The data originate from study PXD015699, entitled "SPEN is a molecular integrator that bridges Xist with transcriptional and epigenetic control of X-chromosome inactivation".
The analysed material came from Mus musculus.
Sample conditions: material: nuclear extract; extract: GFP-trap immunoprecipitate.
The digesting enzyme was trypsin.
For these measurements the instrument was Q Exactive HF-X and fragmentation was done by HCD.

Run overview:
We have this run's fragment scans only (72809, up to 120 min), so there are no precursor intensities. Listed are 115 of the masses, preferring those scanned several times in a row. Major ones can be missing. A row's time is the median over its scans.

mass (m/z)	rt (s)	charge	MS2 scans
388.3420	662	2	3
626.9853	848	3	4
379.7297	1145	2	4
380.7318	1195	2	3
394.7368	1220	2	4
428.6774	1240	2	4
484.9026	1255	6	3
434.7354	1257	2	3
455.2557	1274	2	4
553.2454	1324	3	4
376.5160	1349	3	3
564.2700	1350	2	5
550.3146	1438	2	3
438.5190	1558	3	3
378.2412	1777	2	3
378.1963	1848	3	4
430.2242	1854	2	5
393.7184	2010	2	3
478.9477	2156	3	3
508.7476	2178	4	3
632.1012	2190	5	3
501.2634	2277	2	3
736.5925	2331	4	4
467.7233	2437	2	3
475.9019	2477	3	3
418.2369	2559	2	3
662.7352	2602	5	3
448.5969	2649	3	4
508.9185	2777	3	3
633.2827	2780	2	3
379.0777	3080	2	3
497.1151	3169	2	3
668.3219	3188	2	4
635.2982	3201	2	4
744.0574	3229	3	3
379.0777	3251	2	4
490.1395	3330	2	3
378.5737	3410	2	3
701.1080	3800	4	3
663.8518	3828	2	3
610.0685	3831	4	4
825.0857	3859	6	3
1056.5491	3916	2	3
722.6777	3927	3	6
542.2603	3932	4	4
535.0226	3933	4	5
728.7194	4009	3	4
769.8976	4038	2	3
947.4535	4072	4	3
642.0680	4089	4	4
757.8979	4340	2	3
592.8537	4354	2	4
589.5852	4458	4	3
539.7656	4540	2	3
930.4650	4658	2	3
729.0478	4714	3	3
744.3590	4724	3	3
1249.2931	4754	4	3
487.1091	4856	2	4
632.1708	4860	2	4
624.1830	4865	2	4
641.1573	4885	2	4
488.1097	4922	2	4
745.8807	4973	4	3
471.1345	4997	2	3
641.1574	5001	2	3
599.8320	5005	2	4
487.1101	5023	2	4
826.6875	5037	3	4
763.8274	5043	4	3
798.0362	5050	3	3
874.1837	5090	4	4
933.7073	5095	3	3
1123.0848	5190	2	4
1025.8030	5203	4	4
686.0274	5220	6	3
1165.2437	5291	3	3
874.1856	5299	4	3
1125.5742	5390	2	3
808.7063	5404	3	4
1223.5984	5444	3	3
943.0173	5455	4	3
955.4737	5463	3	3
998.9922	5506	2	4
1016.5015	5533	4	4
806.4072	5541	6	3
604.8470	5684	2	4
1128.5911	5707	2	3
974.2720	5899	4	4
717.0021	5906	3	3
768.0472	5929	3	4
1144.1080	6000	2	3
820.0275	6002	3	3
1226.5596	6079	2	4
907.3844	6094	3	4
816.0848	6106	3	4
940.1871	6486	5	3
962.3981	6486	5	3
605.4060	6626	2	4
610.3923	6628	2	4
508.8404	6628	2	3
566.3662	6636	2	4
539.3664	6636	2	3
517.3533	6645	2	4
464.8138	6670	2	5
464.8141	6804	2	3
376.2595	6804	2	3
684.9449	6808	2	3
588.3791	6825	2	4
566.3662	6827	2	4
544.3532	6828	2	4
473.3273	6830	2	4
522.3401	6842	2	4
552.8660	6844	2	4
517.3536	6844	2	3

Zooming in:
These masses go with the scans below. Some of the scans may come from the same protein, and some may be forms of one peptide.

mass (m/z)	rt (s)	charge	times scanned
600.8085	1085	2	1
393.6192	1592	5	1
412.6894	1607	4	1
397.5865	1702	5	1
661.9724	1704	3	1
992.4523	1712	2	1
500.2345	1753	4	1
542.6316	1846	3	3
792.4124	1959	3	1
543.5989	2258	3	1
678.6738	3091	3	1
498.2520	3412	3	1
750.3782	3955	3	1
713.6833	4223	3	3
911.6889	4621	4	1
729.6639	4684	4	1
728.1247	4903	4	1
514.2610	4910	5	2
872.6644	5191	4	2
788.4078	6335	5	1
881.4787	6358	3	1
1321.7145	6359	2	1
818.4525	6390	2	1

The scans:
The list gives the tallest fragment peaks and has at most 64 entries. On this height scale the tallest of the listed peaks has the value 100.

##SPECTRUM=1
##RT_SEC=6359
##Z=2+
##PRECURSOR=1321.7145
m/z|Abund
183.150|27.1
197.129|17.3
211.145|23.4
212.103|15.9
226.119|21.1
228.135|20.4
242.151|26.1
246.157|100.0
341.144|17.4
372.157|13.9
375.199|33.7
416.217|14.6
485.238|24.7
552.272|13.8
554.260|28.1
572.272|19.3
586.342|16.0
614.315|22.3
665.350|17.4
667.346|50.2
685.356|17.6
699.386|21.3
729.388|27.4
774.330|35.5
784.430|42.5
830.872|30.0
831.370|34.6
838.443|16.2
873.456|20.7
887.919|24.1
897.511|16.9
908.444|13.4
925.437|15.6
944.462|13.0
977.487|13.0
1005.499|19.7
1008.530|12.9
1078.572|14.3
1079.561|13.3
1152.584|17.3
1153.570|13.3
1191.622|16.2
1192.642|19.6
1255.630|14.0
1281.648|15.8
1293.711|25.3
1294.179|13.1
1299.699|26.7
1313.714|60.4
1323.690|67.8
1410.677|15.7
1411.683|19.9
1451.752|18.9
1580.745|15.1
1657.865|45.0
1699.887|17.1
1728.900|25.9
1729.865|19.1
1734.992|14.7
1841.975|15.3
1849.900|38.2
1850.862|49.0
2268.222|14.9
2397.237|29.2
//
Annotated peaks: 246.157 is y2+ +AR, 375.199 is y3+ +E, 908.444 is y7+, 1078.572 is y9+ +AV, 1191.622 is y10+ +L, 873.456 is y15++, 372.157 is b3+ +(pyro)-QYP, 485.238 is b4+ +I, 572.272 is b5+ +S, 685.356 is b6+ +L, 784.430 is b7+ +V, 897.511 is b8+ +L, 1734.992 is b16+, 2268.222 is b20+, 2397.237 is b21+ +E, 1657.865 is y14-NH3+, 1728.900 is y15-NH3+, 1841.975 is y16-NH3+, 554.260 is b5-H2O+, 667.346 is b6-H2O+
Candidate: (pyro)-QYPISLVLAPTRELAVQIYEEAR, probability 99%
Source protein: ATP-dependent RNA helicase DDX3X (Ddx3x, Q62167) (or a close relative)

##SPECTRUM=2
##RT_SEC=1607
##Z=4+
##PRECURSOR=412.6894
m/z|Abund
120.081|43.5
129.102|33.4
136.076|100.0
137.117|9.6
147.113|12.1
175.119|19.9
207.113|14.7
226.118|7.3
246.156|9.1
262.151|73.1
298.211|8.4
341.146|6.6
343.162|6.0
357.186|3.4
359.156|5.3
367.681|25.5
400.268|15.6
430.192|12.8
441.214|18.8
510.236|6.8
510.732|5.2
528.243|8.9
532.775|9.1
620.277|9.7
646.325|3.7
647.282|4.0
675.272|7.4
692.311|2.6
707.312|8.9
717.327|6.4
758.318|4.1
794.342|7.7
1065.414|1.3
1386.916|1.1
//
Annotated peaks: 175.119 is y1+ +R, 262.151 is y2+ +S, 367.681 is y7++, 441.214 is y8++ +F, 528.243 is y10++ +SS, 359.156 is b3+ +DKD, 430.192 is b4+ +A, 717.327 is y7-NH3+, 226.118 is b2-H2O+, 341.146 is b3-H2O+, 120.081 is imm F, 136.076 is imm Y
Candidate: DKDAYSSFGSRGDSR, probability 99%
Source protein: ATP-dependent RNA helicase DDX3X (Ddx3x, Q62167)

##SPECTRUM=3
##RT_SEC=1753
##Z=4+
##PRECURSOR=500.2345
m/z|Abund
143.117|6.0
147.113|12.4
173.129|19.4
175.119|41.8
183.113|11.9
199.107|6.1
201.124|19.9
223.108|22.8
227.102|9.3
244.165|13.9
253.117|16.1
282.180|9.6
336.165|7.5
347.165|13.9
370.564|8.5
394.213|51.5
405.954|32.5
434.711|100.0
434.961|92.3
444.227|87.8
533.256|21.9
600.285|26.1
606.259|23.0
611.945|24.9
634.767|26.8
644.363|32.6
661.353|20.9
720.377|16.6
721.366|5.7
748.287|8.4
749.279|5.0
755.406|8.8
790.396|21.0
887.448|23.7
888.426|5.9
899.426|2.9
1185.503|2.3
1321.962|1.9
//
Annotated peaks: 175.119 is y1+ +R, 347.165 is y3+ +GD, 394.213 is y8++, 533.256 is y10++ +YD, 405.954 is y15++++, 434.711 is y16++++ +D, 606.259 is b10++, 634.767 is b11++ +G, 600.285 is y6-NH3+, 434.961 is y16++++ 13C
Candidate: FDDR(me)GRGDYDGIGGRGDR, probability 45%; else FDDRGR(me)GDYDGIGGRGDR, probability 45%
Too few site-determining ions to place the modification firmly.
Source protein: ATP-dependent RNA helicase DDX3X (Ddx3x, Q62167)

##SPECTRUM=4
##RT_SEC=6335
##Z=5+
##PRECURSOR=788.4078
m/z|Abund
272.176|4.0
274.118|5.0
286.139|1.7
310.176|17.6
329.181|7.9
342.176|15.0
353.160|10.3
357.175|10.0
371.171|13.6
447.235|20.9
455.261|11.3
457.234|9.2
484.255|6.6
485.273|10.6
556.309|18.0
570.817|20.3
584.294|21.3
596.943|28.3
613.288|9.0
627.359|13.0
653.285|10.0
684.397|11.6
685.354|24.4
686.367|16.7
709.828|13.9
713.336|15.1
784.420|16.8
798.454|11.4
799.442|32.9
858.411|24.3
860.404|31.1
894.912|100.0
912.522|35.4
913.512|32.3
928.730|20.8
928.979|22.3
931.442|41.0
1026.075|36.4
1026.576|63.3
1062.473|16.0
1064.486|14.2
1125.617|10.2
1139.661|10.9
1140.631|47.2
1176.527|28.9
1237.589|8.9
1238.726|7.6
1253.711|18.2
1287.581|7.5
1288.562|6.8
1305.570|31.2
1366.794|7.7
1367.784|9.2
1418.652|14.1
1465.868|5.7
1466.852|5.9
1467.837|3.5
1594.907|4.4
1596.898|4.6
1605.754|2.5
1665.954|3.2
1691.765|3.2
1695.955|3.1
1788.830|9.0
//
Annotated peaks: 310.176 is y2+ +YK, 447.235 is y3+ +H, 584.294 is y4+ +H, 713.336 is y5+ +E, 357.175 is y5++, 860.404 is y6+ +F, 931.442 is y7+ +A, 1176.527 is y9+ +NM, 1305.570 is y10+ +E, 653.285 is y10++, 1418.652 is y11+ +L, 709.828 is y11++, 1691.765 is y13+ +SW, 1788.830 is y14+ +P, 894.912 is y14++, 596.943 is y14+++, 342.176 is b3+ +NIN, 455.261 is b4+ +I, 556.309 is b5+ +T, 912.522 is b8+ +KDL, 1140.631 is b10+ +LD, 570.817 is b10++, 1253.711 is b11+ +L, 627.359 is b11++, 1366.794 is b12+ +L, 1465.868 is b13+ +V, 1594.907 is b14+ +E, 1665.954 is b15+ +A, 1026.075 is b18++ +KQE, 1064.486 is y17-NH3++, 274.118 is internal-SW, 329.181 is internal-NIT, 353.160 is internal-PSW-H2O, 371.171 is internal-PSW, 484.255 is internal-PSWL, 485.273 is internal-KQEV, 1026.576 is b18++ 13C
Candidate: NINITKDLLDLLVEAKQEVPSWLENMAFEHHYK, probability 99%
Source protein: ATP-dependent RNA helicase DDX3X (Ddx3x, Q62167) (or a close relative)

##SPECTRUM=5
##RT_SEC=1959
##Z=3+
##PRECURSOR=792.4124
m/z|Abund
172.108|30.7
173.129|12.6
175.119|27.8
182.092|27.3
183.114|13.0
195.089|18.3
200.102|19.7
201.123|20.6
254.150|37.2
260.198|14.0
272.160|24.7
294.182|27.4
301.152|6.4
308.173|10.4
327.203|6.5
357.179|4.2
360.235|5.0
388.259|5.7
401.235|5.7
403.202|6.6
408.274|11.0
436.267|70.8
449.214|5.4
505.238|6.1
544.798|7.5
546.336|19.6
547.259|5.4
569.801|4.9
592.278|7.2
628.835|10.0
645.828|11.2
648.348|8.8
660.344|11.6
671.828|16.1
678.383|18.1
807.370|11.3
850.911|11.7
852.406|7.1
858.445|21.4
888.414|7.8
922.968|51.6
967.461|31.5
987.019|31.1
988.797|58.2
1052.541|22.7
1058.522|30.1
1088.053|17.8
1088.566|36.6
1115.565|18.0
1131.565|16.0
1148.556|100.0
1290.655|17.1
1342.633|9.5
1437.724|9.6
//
Annotated peaks: 260.198 is y2+ +IK, 388.259 is y3+ +Q, 401.235 is y6++ +RQE, 1088.566 is y9+ +SAE, 544.798 is y9++, 858.445 is y14++, 922.968 is y15++ +E, 987.019 is y16++ +K, 1052.541 is y17++ +M, 1088.053 is y18++ +A, 1131.565 is y19++ +S, 201.123 is b2+ +IS, 272.160 is b3+ +A, 403.202 is b4+ +M, 660.344 is b6+ +KE, 1058.522 is b18++, 183.114 is b2-H2O+, 254.150 is b3-H2O+, 173.129 is a2+
Candidate: ISAMKEEKEQLSAERQEQIK, probability 99%
Source protein: Structural maintenance of chromosomes protein 3 (Smc3, Q9CW03)

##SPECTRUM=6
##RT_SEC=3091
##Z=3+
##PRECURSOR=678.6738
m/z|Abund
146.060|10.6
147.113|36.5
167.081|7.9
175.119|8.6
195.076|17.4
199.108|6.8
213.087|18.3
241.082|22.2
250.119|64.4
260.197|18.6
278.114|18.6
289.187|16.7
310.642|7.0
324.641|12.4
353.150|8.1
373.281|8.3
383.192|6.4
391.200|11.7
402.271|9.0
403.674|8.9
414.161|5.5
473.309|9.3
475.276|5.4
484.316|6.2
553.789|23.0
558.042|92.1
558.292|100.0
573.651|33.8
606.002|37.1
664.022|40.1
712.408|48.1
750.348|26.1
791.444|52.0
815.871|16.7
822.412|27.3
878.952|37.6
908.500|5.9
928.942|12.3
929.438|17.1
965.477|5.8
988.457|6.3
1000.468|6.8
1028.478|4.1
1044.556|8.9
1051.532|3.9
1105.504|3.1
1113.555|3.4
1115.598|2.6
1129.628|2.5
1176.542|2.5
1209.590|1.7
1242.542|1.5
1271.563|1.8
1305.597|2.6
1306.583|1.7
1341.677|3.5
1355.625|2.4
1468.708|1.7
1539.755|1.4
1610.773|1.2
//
Annotated peaks: 147.113 is y1+ +K, 289.187 is y3+ +AA, 402.271 is y4+ +L, 473.309 is y5+ +A, 822.412 is y14++, 878.952 is y15++ +L, 278.114 is b2+ +NY, 391.200 is b3+ +L, 1105.504 is b8+, 1176.542 is b9+ +A, 1305.597 is b10+ +E, 250.119 is a2+
Candidate: NYLWREENAEQQALAAK, probability 99%
Source protein: Structural maintenance of chromosomes protein 3 (Smc3, Q9CW03)

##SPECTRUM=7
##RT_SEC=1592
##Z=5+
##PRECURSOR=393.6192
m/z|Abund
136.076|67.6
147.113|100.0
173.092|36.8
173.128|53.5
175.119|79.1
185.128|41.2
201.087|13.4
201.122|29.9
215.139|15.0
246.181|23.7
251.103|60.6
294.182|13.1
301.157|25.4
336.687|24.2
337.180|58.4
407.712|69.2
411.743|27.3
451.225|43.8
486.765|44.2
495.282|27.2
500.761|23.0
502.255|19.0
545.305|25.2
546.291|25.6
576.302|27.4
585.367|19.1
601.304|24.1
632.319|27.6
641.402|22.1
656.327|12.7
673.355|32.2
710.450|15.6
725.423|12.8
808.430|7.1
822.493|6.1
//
Annotated peaks: 147.113 is y1+ +K, 246.181 is y2+ +V, 725.423 is y7+, 822.493 is y8+ +P, 411.743 is y8++, 407.712 is b7++, 451.225 is b8++ +S, 301.157 is b8+++, 502.255 is b14+++
Candidate: RAVSREDSQIPGAHLTVK, probability 90%
Source protein: a variant or close relative of Heterogeneous nuclear ribonucleoprotein A1 (Hnrnpa1, P49312)

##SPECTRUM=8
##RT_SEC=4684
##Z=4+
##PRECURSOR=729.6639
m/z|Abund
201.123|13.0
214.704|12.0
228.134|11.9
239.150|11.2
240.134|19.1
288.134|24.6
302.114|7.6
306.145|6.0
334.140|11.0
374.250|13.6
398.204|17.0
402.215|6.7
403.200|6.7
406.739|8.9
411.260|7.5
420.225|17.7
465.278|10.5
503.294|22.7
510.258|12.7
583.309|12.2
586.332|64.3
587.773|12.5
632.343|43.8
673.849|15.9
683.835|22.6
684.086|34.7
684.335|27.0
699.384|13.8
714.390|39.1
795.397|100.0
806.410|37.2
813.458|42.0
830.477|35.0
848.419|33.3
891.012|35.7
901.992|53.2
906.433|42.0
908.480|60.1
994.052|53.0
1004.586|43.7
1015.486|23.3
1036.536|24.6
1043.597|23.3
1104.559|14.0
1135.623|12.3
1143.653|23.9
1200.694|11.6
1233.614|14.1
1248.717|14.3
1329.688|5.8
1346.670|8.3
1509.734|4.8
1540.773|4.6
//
Annotated peaks: 374.250 is y3+ +ARK, 503.294 is y4+ +E, 632.343 is y5+ +E, 795.397 is y6+ +Y, 398.204 is y6++, 908.480 is y7+ +I, 1036.536 is y8+ +Q, 1135.623 is y9+ +V, 901.992 is y15++, 994.052 is y17++ +LA, 1043.597 is y18++ +V, 1143.653 is y20++ +SL, 1248.717 is y22++ +PI, 420.225 is b3+ +KQY, 830.477 is b7+, 465.278 is b8++ +V, 891.012 is b16++, 1004.586 is b18++ +VQ, 510.258 is y8-NH3++, 239.150 is b2-H2O+, 240.134 is b2-NH3+, 402.215 is b3-H2O+, 403.200 is b3-NH3+, 699.384 is b6-H2O+, 813.458 is b7-NH3+, 406.739 is b7-H2O++, 201.123 is internal-IS, 228.134 is internal-VQ, 411.260 is internal-PISL
Candidate: KQYPISLVLAPTRELAVQIYEEARK, probability 99%
Source protein: ATP-dependent RNA helicase DDX3X (Ddx3x, Q62167) (or a close relative)

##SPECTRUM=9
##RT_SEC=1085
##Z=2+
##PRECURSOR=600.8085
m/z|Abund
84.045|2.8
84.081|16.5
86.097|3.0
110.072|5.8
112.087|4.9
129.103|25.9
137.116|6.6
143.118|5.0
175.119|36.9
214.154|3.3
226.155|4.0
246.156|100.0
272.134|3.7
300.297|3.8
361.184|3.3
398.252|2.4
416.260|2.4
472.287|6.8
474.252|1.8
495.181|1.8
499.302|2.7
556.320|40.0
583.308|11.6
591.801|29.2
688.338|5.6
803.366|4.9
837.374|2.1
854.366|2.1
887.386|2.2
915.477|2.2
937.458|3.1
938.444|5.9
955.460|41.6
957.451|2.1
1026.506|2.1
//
Annotated peaks: 175.119 is y1+ +R, 246.156 is y2+ +A, 361.184 is y3+ +D, 688.338 is y6+ +AQQ, 803.366 is y7+ +D, 398.252 is b3+ +QLR, 955.460 is b8+, 1026.506 is b9+ +A, 937.458 is b8-H2O+, 214.154 is a2+, 591.801 is p-H2O++, 272.134 is internal-RD, 84.045 is imm Q-NH3, 86.097 is imm L/I, 112.087 is imm R-NH3
Candidate: QLRDAQQDAR, probability 98%
Source protein: Structural maintenance of chromosomes protein 3 (Smc3, Q9CW03)

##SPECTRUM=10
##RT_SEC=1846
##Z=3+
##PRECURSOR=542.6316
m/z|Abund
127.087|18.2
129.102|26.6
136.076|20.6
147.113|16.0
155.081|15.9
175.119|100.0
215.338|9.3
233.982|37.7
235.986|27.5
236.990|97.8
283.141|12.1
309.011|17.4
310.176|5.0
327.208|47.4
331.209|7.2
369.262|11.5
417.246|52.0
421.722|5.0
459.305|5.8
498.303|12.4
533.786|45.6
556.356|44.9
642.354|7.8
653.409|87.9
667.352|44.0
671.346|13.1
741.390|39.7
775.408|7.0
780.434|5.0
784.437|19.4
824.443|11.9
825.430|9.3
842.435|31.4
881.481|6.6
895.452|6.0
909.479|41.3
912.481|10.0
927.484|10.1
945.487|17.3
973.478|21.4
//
Annotated peaks: 175.119 is y1+ +R, 331.209 is y3+ +GV, 459.305 is y4+ +K, 556.356 is y5+ +P, 653.409 is y6+ +P, 327.208 is y6++, 369.262 is b3+ +RIV, 498.303 is b4+ +E, 741.390 is b6+ +QD, 842.435 is b7+ +T, 421.722 is b7++, 973.478 is b8+ +M, 127.087 is b2-NH3++, 945.487 is a8+
Candidate: RIVEQDTMPPKGVR, probability 99%
Source protein: ATP-dependent RNA helicase DDX3X (Ddx3x, Q62167) (or a close relative)

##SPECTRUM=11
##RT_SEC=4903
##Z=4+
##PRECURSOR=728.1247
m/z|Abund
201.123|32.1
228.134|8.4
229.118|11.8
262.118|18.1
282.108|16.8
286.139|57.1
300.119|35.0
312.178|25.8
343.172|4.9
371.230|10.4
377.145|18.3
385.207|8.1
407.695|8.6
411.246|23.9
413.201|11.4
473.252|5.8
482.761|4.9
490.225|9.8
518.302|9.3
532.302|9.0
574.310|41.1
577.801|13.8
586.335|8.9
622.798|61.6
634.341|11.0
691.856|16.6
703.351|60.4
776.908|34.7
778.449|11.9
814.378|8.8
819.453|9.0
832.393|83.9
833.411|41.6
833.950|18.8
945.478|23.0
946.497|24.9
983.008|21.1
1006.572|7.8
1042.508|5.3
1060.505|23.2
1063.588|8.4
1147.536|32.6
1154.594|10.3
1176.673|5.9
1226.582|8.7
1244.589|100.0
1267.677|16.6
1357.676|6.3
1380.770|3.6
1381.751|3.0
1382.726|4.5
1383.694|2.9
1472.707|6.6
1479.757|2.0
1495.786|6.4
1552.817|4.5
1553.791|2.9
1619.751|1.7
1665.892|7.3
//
Annotated peaks: 312.178 is y2+ +HR, 411.246 is y3+ +V, 574.310 is y4+ +Y, 703.351 is y5+ +E, 832.393 is y6+ +E, 945.478 is y7+ +I, 1060.505 is y8+ +D, 1147.536 is y9+ +S, 1244.589 is y10+ +P, 622.798 is y10++, 1357.676 is y11+ +L, 1472.707 is y12+ +D, 286.139 is b3+ +GLD, 482.761 is b9++, 1063.588 is b10+ +V, 532.302 is b10++, 1176.673 is b11+ +I, 1552.817 is b14+ +NFD, 776.908 is b14++, 1665.892 is b15+ +L, 983.008 is b18++ +PSD, 343.172 is y5-H2O++, 814.378 is y6-H2O+, 407.695 is y6-H2O++, 1226.582 is y10-H2O+, 201.123 is internal-IS, 228.134 is internal-IN, 229.118 is internal-LD, 262.118 is internal-NF, 282.108 is internal-PSD-H2O, 300.119 is internal-PSD, 377.145 is internal-NFD, 413.201 is internal-DLPS, 490.225 is internal-INFD
Candidate: GLDISNVKHVINFDLPSDIEEYVHR, probability 99%
Source protein: ATP-dependent RNA helicase DDX3X (Ddx3x, Q62167) (or a close relative)

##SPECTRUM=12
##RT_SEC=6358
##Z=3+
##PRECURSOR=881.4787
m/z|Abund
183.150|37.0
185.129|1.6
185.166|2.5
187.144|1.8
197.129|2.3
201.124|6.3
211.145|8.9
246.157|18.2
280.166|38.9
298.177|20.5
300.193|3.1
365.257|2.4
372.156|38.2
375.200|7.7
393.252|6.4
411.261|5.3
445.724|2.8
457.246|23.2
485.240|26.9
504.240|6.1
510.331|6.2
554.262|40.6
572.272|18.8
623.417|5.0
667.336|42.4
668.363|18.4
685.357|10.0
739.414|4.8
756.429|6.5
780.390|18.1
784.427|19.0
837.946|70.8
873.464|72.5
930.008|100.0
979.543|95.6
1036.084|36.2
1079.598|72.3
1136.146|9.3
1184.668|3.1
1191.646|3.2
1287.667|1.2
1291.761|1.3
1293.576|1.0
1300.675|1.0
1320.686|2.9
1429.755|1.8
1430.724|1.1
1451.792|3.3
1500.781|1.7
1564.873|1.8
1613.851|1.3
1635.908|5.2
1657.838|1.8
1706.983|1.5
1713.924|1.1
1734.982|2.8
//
Same neutral mass as scan 1, at another charge and at about the same time. Recurring here: scan 1's b5+, b6+, b7+, b16+, y2+, y3+, y10+ and y15++.
Annotated peaks: 246.157 is y2+ +AR, 375.200 is y3+ +E, 504.240 is y4+ +E, 780.390 is y6+ +IY, 1191.646 is y10+, 1320.686 is y11+ +E, 837.946 is y14++ +PTR, 873.464 is y15++ +A, 930.008 is y16++ +L, 979.543 is y17++ +V, 1036.084 is y18++ +L, 1079.598 is y19++ +S, 1136.146 is y20++ +I, 1184.668 is y21++ +P, 372.156 is b3+ +(pyro)-QYP, 485.240 is b4+ +I, 572.272 is b5+ +S, 685.357 is b6+ +L, 784.427 is b7+ +V, 1451.792 is b13+, 1564.873 is b14+ +L, 1635.908 is b15+ +A, 1734.982 is b16+ +V, 445.724 is y7-H2O++, 554.262 is b5-H2O+, 457.246 is a4+, 756.429 is a7+, 1706.983 is a16+, 183.150 is internal-PI-CO, 185.129 is internal-LA, 201.124 is internal-IS, 211.145 is internal-PI, 280.166 is internal-PIS-H2O, 298.177 is internal-PIS, 300.193 is internal-SLV, 411.261 is internal-PISL, 510.331 is internal-PISLV, 623.417 is internal-PISLVL
Candidate: (pyro)-QYPISLVLAPTRELAVQIYEEAR, probability 99%
Source protein: ATP-dependent RNA helicase DDX3X (Ddx3x, Q62167) (or a close relative)

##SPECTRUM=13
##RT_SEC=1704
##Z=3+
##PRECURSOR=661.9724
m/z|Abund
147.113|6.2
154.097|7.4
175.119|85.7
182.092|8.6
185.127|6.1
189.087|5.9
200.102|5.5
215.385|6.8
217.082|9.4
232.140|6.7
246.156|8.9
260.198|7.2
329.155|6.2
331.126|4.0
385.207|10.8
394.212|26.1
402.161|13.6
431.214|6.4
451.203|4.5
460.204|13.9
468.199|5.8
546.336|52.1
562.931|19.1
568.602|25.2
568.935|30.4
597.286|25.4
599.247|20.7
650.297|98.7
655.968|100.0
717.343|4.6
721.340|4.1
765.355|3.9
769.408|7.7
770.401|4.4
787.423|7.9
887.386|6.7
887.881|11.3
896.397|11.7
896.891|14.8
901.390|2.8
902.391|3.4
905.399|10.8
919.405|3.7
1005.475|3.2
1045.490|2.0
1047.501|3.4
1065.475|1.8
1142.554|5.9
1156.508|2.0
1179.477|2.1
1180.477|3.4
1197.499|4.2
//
Annotated peaks: 175.119 is y1+ +R, 787.423 is y8+, 394.212 is y8++, 919.405 is b8+, 460.204 is b8++, 1197.499 is b10+ +YD, 599.247 is b10++, 905.399 is b17++, 329.155 is y3-H2O+, 769.408 is y8-H2O+, 770.401 is y8-NH3+, 385.207 is y8-H2O++, 1047.501 is y10-H2O+, 901.390 is b8-H2O+, 451.203 is b8-H2O++, 1179.477 is b10-H2O+, 1180.477 is b10-NH3+, 896.397 is b17-H2O++, 896.891 is b17-NH3++, 655.968 is p-H2O+++
Candidate: FDDRGRGDYDGIGGRGDR, probability 60%
Source protein: ATP-dependent RNA helicase DDX3X (Ddx3x, Q62167), if the peptide is right

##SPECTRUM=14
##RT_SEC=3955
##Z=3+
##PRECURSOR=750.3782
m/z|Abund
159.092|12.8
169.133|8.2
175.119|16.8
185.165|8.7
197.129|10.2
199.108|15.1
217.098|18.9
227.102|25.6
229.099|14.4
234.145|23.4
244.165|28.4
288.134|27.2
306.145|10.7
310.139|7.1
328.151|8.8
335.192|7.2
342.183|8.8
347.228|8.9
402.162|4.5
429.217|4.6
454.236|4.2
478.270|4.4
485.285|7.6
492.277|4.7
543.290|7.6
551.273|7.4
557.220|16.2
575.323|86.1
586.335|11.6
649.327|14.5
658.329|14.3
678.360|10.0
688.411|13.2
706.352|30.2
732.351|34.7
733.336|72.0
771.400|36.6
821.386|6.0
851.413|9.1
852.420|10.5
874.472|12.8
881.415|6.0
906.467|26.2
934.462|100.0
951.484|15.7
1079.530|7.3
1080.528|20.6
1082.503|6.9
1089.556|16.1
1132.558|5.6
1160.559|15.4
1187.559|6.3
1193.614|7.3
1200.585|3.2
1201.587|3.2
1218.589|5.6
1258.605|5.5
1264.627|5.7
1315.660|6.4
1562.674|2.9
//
Annotated peaks: 234.145 is y2+ +SK, 347.228 is y3+ +I, 478.270 is y4+ +M, 575.323 is y5+ +P, 688.411 is y6+ +I, 874.472 is y8+ +DA, 1089.556 is y10+ +TN, 1315.660 is y12+ +PE, 658.329 is y12++, 771.400 is b7+, 934.462 is b8+ +Y, 1160.559 is b10+ +PE, 1200.585 is y11-H2O+, 1201.587 is y11-NH3+, 649.327 is y12-H2O++, 906.467 is a8+, 1132.558 is a10+, 310.139 is internal-PET-H2O, 328.151 is internal-PET, 342.183 is internal-IPM, 402.162 is internal-TNDA, 429.217 is internal-PMIS, 557.220 is internal-PETND
Candidate: LDVRDTAYPETNDAIPMISK, probability 99%
Source protein: Structural maintenance of chromosomes protein 3 (Smc3, Q9CW03)

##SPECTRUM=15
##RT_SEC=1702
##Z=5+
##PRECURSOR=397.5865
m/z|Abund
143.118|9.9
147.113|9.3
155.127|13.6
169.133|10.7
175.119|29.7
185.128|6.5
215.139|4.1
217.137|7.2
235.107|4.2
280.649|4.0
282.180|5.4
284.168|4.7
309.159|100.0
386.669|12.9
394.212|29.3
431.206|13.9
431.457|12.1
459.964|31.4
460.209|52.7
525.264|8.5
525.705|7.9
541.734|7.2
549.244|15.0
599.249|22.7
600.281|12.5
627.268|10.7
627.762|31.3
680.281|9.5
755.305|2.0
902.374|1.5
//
Annotated peaks: 175.119 is y1+ +R, 280.649 is y5++, 309.159 is y6++ +G, 394.212 is y8++ +GI, 460.209 is b8++, 541.734 is b9++ +Y, 599.249 is b10++ +D, 627.762 is b11++ +G, 600.281 is y6-NH3+, 902.374 is b8-NH3+, 235.107 is a2+
Candidate: FDDRGRGDYDGIGGRGDR, probability 90%
Source protein: ATP-dependent RNA helicase DDX3X (Ddx3x, Q62167)

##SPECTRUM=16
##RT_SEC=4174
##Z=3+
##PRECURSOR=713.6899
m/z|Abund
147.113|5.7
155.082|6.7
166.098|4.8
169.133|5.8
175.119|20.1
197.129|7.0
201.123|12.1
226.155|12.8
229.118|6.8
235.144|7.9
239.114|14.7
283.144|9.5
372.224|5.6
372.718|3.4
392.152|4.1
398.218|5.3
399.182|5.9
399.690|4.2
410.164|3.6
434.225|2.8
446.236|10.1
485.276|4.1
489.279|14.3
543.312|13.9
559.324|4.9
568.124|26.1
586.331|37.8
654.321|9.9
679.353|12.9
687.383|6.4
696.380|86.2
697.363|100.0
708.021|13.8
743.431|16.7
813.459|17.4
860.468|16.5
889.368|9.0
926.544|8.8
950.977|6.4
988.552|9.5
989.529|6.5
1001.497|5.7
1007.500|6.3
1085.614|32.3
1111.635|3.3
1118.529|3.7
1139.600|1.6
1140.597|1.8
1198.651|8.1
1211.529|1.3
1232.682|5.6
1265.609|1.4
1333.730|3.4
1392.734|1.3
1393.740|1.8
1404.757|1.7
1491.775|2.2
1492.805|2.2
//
Annotated peaks: 175.119 is y1+ +R, 860.468 is y7+, 988.552 is y8+ +K, 1085.614 is y9+ +P, 543.312 is y9++, 1232.682 is y10+ +F, 1333.730 is y11+ +T, 1404.757 is y12+ +A, 950.977 is y16++, 1001.497 is y17++ +T, 239.114 is b2+ +HT, 889.368 is b8-H2O+, 708.021 is p-NH3+++
Candidate: HTMMFSATFPKEIQMLAR, probability 99%
Source protein: ATP-dependent RNA helicase DDX3X (Ddx3x, Q62167) (or a close relative)

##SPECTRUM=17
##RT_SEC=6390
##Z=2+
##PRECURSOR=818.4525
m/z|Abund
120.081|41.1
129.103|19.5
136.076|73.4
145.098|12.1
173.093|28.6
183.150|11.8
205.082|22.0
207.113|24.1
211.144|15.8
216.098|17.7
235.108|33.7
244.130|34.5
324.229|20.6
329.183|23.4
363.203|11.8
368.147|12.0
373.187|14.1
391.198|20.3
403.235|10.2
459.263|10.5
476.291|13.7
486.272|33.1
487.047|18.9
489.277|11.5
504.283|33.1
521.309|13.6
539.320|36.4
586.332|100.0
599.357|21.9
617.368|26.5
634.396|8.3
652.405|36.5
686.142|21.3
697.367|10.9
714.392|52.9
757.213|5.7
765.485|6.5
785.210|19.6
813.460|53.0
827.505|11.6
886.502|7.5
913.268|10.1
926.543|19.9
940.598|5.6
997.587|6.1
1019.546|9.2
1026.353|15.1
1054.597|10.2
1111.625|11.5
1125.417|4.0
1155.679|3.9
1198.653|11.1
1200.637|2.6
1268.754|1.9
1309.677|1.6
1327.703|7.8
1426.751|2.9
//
Annotated peaks: 205.082 is y2+ +AD, 368.147 is y3+ +Y, 1019.546 is y9+, 173.093 is b2+ +TA, 244.130 is b3+ +A, 391.198 is b4+ +F, 504.283 is b5+ +L, 617.368 is b6+ +L, 827.505 is b8+ +PI, 940.598 is b9+ +L, 1155.679 is b11+ +SQ, 1268.754 is b12+ +I, 373.187 is b4-H2O+, 486.272 is b5-H2O+, 599.357 is b6-H2O+, 145.098 is a2+, 363.203 is a4+, 476.291 is a5+, 324.229 is internal-LLP, 329.183 is internal-LSQ, 403.235 is internal-AAFL, 539.320 is internal-PILSQ, 652.405 is internal-PILSQI, 120.081 is imm F, 136.076 is imm Y
Candidate: TAAFLLPILSQIYAD, probability 99%
Source protein: ATP-dependent RNA helicase DDX3X (Ddx3x, Q62167)

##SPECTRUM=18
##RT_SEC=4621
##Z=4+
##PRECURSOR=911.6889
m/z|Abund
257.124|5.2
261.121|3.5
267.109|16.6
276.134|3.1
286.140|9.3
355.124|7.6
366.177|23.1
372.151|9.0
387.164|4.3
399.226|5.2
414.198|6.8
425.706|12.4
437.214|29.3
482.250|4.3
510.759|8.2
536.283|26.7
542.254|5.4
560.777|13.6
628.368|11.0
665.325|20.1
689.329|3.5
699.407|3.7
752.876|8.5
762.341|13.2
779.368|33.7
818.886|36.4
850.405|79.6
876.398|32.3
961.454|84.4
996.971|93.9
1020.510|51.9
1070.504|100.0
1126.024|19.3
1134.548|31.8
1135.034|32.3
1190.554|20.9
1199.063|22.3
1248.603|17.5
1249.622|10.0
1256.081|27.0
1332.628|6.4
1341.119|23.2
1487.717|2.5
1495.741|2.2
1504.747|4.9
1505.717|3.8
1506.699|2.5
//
Annotated peaks: 560.777 is y11++, 762.341 is y15++, 818.886 is y16++ +L, 876.398 is y17++ +D, 961.454 is y19++ +GL, 996.971 is y20++ +A, 1070.504 is y21++ +F, 1256.081 is y24++ +DQQ, 1341.119 is y26++ +GL, 267.109 is b2+ +(ac)-SH, 366.177 is b3+ +V, 437.214 is b4+ +A, 536.283 is b5+ +V, 665.325 is b6+ +E, 779.368 is b7+ +N, 850.405 is b8+ +A, 425.706 is b8++, 482.250 is b9++ +L, 1020.510 is b10+ +G, 510.759 is b10++, 1504.747 is b14+, 752.876 is b14++, 1126.024 is y22-NH3++, 1332.628 is y26-NH3++, 1487.717 is b14-NH3+, 257.124 is internal-QQ, 276.134 is internal-QF, 286.140 is internal-GLD, 372.151 is internal-DQQ, 387.164 is internal-NQSG, 399.226 is internal-VAVE, 414.198 is internal-AVEN
Candidate: (ac)-SHVAVENALGLDQQFAGLDLNSSDNQSGGSTASRR, probability 99%
Source protein: a variant or close relative of ATP-dependent RNA helicase DDX3X (Ddx3x, Q62167)

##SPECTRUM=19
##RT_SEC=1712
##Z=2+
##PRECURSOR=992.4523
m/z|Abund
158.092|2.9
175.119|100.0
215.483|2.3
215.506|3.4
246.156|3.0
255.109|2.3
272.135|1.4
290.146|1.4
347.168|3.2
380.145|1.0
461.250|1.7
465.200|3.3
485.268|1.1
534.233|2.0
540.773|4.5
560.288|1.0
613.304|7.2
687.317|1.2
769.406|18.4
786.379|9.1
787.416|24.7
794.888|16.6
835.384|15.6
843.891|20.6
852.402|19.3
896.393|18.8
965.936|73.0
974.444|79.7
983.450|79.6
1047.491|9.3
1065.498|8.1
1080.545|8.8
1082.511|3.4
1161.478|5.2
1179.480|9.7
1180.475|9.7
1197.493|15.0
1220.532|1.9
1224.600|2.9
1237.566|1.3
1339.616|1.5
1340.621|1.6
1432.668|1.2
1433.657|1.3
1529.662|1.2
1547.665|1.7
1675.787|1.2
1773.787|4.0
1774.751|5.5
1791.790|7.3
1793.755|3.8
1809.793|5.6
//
Annotated peaks: 175.119 is y1+ +R, 290.146 is y2+ +D, 347.168 is y3+ +G, 560.288 is y5+ +GR, 787.416 is y8+ +GIG, 1065.498 is y10+ +YD, 1237.566 is y12+ +GD, 534.233 is b4+, 1197.493 is b10+, 1809.793 is b17+, 158.092 is y1-NH3+, 272.135 is y2-H2O+, 769.406 is y8-H2O+, 1047.491 is y10-H2O+, 1220.532 is y12-NH3+, 1432.668 is y14-H2O+, 1433.657 is y14-NH3+, 794.888 is y15-H2O++, 852.402 is y16-H2O++, 1179.480 is b10-H2O+, 1180.475 is b10-NH3+, 1791.790 is b17-H2O+, 896.393 is b17-H2O++, 983.450 is p-H2O++
Candidate: FDDRGRGDYDGIGGRGDR, probability 90%
Source protein: ATP-dependent RNA helicase DDX3X (Ddx3x, Q62167)

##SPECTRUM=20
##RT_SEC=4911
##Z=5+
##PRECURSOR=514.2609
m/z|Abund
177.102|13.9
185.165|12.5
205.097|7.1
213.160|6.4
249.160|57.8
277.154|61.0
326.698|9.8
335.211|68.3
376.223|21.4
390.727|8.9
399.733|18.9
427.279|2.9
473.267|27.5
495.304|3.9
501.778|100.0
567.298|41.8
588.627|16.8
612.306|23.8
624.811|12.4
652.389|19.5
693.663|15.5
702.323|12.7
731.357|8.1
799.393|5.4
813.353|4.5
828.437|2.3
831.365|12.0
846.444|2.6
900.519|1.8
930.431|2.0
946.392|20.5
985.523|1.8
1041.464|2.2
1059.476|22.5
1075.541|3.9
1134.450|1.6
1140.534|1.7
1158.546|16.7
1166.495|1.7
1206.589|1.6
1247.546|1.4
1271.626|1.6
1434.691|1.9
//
Annotated peaks: 335.211 is y5++, 399.733 is y6++ +E, 473.267 is y7++ +F, 501.778 is y8++ +G, 567.298 is y9++ +M, 624.811 is y10++ +D, 588.627 is y14+++, 612.306 is y15+++ +A, 693.663 is y17+++ +DE, 731.357 is y18+++ +L, 277.154 is b2+ +YL, 376.223 is b3+ +V, 1075.541 is b9+, 1206.589 is b10+ +M, 1434.691 is b12+ +LD, 427.279 is y3-NH3+, 652.389 is y5-NH3+, 326.698 is y5-NH3++, 390.727 is y6-H2O++, 985.523 is y8-NH3+, 249.160 is a2+, 177.102 is internal-GF-CO, 185.165 is internal-LV-CO, 205.097 is internal-GF, 213.160 is internal-LV, 495.304 is internal-PQIR
Candidate: YLVLDEADRMLDMGFEPQIRR, probability 99%
Source protein: ATP-dependent RNA helicase DDX3X (Ddx3x, Q62167) (or a close relative)

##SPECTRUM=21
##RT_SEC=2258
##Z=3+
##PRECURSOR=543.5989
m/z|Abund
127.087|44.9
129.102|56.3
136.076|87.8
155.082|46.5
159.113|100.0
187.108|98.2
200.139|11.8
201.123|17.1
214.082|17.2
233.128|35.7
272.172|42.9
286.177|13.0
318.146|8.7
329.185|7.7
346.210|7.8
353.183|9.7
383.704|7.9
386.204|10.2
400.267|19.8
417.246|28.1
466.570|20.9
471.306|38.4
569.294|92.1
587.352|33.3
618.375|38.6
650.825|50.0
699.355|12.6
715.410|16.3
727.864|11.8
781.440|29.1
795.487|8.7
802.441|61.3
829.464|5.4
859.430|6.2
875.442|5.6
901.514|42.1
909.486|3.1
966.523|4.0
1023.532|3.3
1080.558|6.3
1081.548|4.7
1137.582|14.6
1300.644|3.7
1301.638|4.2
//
Annotated peaks: 272.172 is y2+ +PR, 400.267 is y3+ +K, 471.306 is y4+ +A, 618.375 is y5+ +F, 781.440 is y6+ +Y, 966.523 is y8+ +GQ, 1023.532 is y9+ +G, 1080.558 is y10+ +G, 1137.582 is y11+ +G, 569.294 is y11++, 1300.644 is y12+ +Y, 650.825 is y12++, 699.355 is y13++ +P, 466.570 is y13+++, 727.864 is y14++ +G, 214.082 is b3-H2O+, 127.087 is internal-GP-CO, 155.082 is internal-GP, 200.139 is internal-AK, 318.146 is internal-GPY, 136.076 is imm Y, 1301.638 is y12+ 13C
Candidate: SSGPYGGGGQYFAKPR, probability 99%
Source protein: Heterogeneous nuclear ribonucleoprotein A1 (Hnrnpa1, P49312)
Probable co-eluting peptide: SVVSQAVAQAK, charge 2, m/z 544.31; its peaks: 187.108 is b2+, 286.177 is b3+, 346.210 is y3+, 417.246 is y4+, 587.352 is y6+, 715.410 is y7+, 802.441 is y8+, 901.514 is y9+

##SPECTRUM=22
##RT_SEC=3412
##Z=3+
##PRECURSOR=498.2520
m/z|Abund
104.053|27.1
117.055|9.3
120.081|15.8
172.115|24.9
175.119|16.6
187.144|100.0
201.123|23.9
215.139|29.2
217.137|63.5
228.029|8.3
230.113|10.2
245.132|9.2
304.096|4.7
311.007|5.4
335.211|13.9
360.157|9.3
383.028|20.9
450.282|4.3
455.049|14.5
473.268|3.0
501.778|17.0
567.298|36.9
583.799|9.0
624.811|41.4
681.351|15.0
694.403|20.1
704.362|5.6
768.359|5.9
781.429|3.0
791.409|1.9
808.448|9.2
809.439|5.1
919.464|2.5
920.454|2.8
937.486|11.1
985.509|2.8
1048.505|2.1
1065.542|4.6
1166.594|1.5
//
Compared with scan 20, the neutral mass is about 1074.53 Da lighter. Recurring here: that scan's y5++, y7++, y8++, y9++ and y10++. Shifted by that mass: that scan's b12+ to 360.157 (b3+ here).
Annotated peaks: 175.119 is y1+ +R, 335.211 is y5++, 473.268 is y7++ +FE, 501.778 is y8++ +G, 567.298 is y9++ +M, 624.811 is y10++ +D, 681.351 is y11++ +L, 245.132 is b2+ +ML, 360.157 is b3+ +D, 781.429 is y6-NH3+, 217.137 is a2+, 304.096 is internal-DMG, 104.053 is imm M, 120.081 is imm F
Candidate: MLDMGFEPQIRR, probability 99%
Source protein: ATP-dependent RNA helicase DDX3X (Ddx3x, Q62167) (or a close relative)
Probable co-eluting peptide: TLLTQENPFFRK, charge 3, m/z 498.61; its peaks: 215.139 is b2+, 450.282 is y3+, 694.403 is y5+, 808.448 is y6+, 937.486 is y7+, 1065.542 is y8+, 1166.594 is y9+

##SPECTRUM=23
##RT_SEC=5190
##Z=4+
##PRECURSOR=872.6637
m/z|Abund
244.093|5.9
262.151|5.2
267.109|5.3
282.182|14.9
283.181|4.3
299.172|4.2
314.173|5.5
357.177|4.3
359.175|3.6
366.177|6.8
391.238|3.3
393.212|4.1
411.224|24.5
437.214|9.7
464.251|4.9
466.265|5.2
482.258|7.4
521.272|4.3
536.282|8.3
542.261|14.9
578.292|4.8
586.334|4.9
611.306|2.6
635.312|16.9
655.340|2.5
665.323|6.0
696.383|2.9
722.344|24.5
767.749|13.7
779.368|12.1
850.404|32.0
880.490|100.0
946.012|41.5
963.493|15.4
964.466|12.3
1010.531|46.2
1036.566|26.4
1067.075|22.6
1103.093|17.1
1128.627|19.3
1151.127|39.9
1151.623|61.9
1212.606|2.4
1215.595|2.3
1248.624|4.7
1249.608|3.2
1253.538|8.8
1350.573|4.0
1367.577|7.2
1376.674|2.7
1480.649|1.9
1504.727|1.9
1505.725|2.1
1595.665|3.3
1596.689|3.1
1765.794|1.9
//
Compared with scan 18, the neutral mass is about 156.10 Da lighter. Shared peaks include that scan's b2+, b3+, b4+, b5+, b6+, b7+, b8+ and b14+.
Annotated peaks: 262.151 is y2+ +SR, 521.272 is y5+ +STA, 578.292 is y6+ +G, 635.312 is y7+ +G, 722.344 is y8+ +S, 1253.538 is y13+, 1367.577 is y14+ +N, 1480.649 is y15+ +L, 1595.665 is y16+ +D, 1765.794 is y18+ +GL, 267.109 is b2+ +(ac)-SH, 366.177 is b3+ +V, 437.214 is b4+ +A, 536.282 is b5+ +V, 665.323 is b6+ +E, 779.368 is b7+ +N, 850.404 is b8+ +A, 963.493 is b9+ +L, 1248.624 is b12+ +GLD, 1376.674 is b13+ +Q, 1504.727 is b14+ +Q, 299.172 is internal-NAL, 357.177 is internal-LDQ, 1505.725 is b14+ 13C
Candidate: (ac)-SHVAVENALGLDQQFAGLDLNSSDNQSGGSTASR, probability 99%
Source protein: a variant or close relative of ATP-dependent RNA helicase DDX3X (Ddx3x, Q62167)

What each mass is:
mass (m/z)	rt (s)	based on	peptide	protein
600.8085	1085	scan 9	QLRDAQQDAR	Smc3
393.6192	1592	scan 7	RAVSREDSQIPGAHLTVK	a variant or close relative of Hnrnpa1
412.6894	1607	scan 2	DKDAYSSFGSRGDSR	Ddx3x
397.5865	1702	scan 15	FDDRGRGDYDGIGGRGDR	Ddx3x
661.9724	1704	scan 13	FDDRGRGDYDGIGGRGDR (uncertain)	Ddx3x, if the peptide is right
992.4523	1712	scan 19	FDDRGRGDYDGIGGRGDR	Ddx3x
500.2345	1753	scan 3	FDDR(me)GRGDYDGIGGRGDR (site uncertain)	Ddx3x
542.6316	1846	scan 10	RIVEQDTMPPKGVR	Ddx3x (or a close relative)
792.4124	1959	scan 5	ISAMKEEKEQLSAERQEQIK	Smc3
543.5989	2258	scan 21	SSGPYGGGGQYFAKPR	Hnrnpa1
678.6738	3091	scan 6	NYLWREENAEQQALAAK	Smc3
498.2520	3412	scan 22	MLDMGFEPQIRR	Ddx3x (or a close relative)
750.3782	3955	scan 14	LDVRDTAYPETNDAIPMISK	Smc3
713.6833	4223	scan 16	HTMMFSATFPKEIQMLAR	Ddx3x (or a close relative)
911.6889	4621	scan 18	(ac)-SHVAVENALGLDQQFAGLDLNSSDNQSGGSTASRR	a variant or close relative of Ddx3x
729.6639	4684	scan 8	KQYPISLVLAPTRELAVQIYEEARK	Ddx3x (or a close relative)
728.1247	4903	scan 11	GLDISNVKHVINFDLPSDIEEYVHR	Ddx3x (or a close relative)
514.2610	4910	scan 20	YLVLDEADRMLDMGFEPQIRR	Ddx3x (or a close relative)
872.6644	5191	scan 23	(ac)-SHVAVENALGLDQQFAGLDLNSSDNQSGGSTASR	a variant or close relative of Ddx3x
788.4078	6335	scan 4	NINITKDLLDLLVEAKQEVPSWLENMAFEHHYK	Ddx3x (or a close relative)
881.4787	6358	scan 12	(pyro)-QYPISLVLAPTRELAVQIYEEAR	Ddx3x (or a close relative)
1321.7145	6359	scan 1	(pyro)-QYPISLVLAPTRELAVQIYEEAR	Ddx3x (or a close relative)
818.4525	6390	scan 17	TAAFLLPILSQIYAD	Ddx3x

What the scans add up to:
- Scans 1, 2, 3, 4, 8, 10, 11, 12, 15, 16, 17, 18, 19, 20, 22 and 23: 13 peptides of ATP-dependent RNA helicase DDX3X (Ddx3x, Q62167) or of its close relatives. Scan 13 may belong here too.
- Scans 5, 6, 9 and 14: 4 peptides of Structural maintenance of chromosomes protein 3 (Smc3, Q9CW03). These scans cover residues 255-264, 281-300, 470-486 and 593-612 of its 1217 residues.
- Scans 7 and 21: 2 peptides of Heterogeneous nuclear ribonucleoprotein A1 (Hnrnpa1, P49312) or of its close relatives.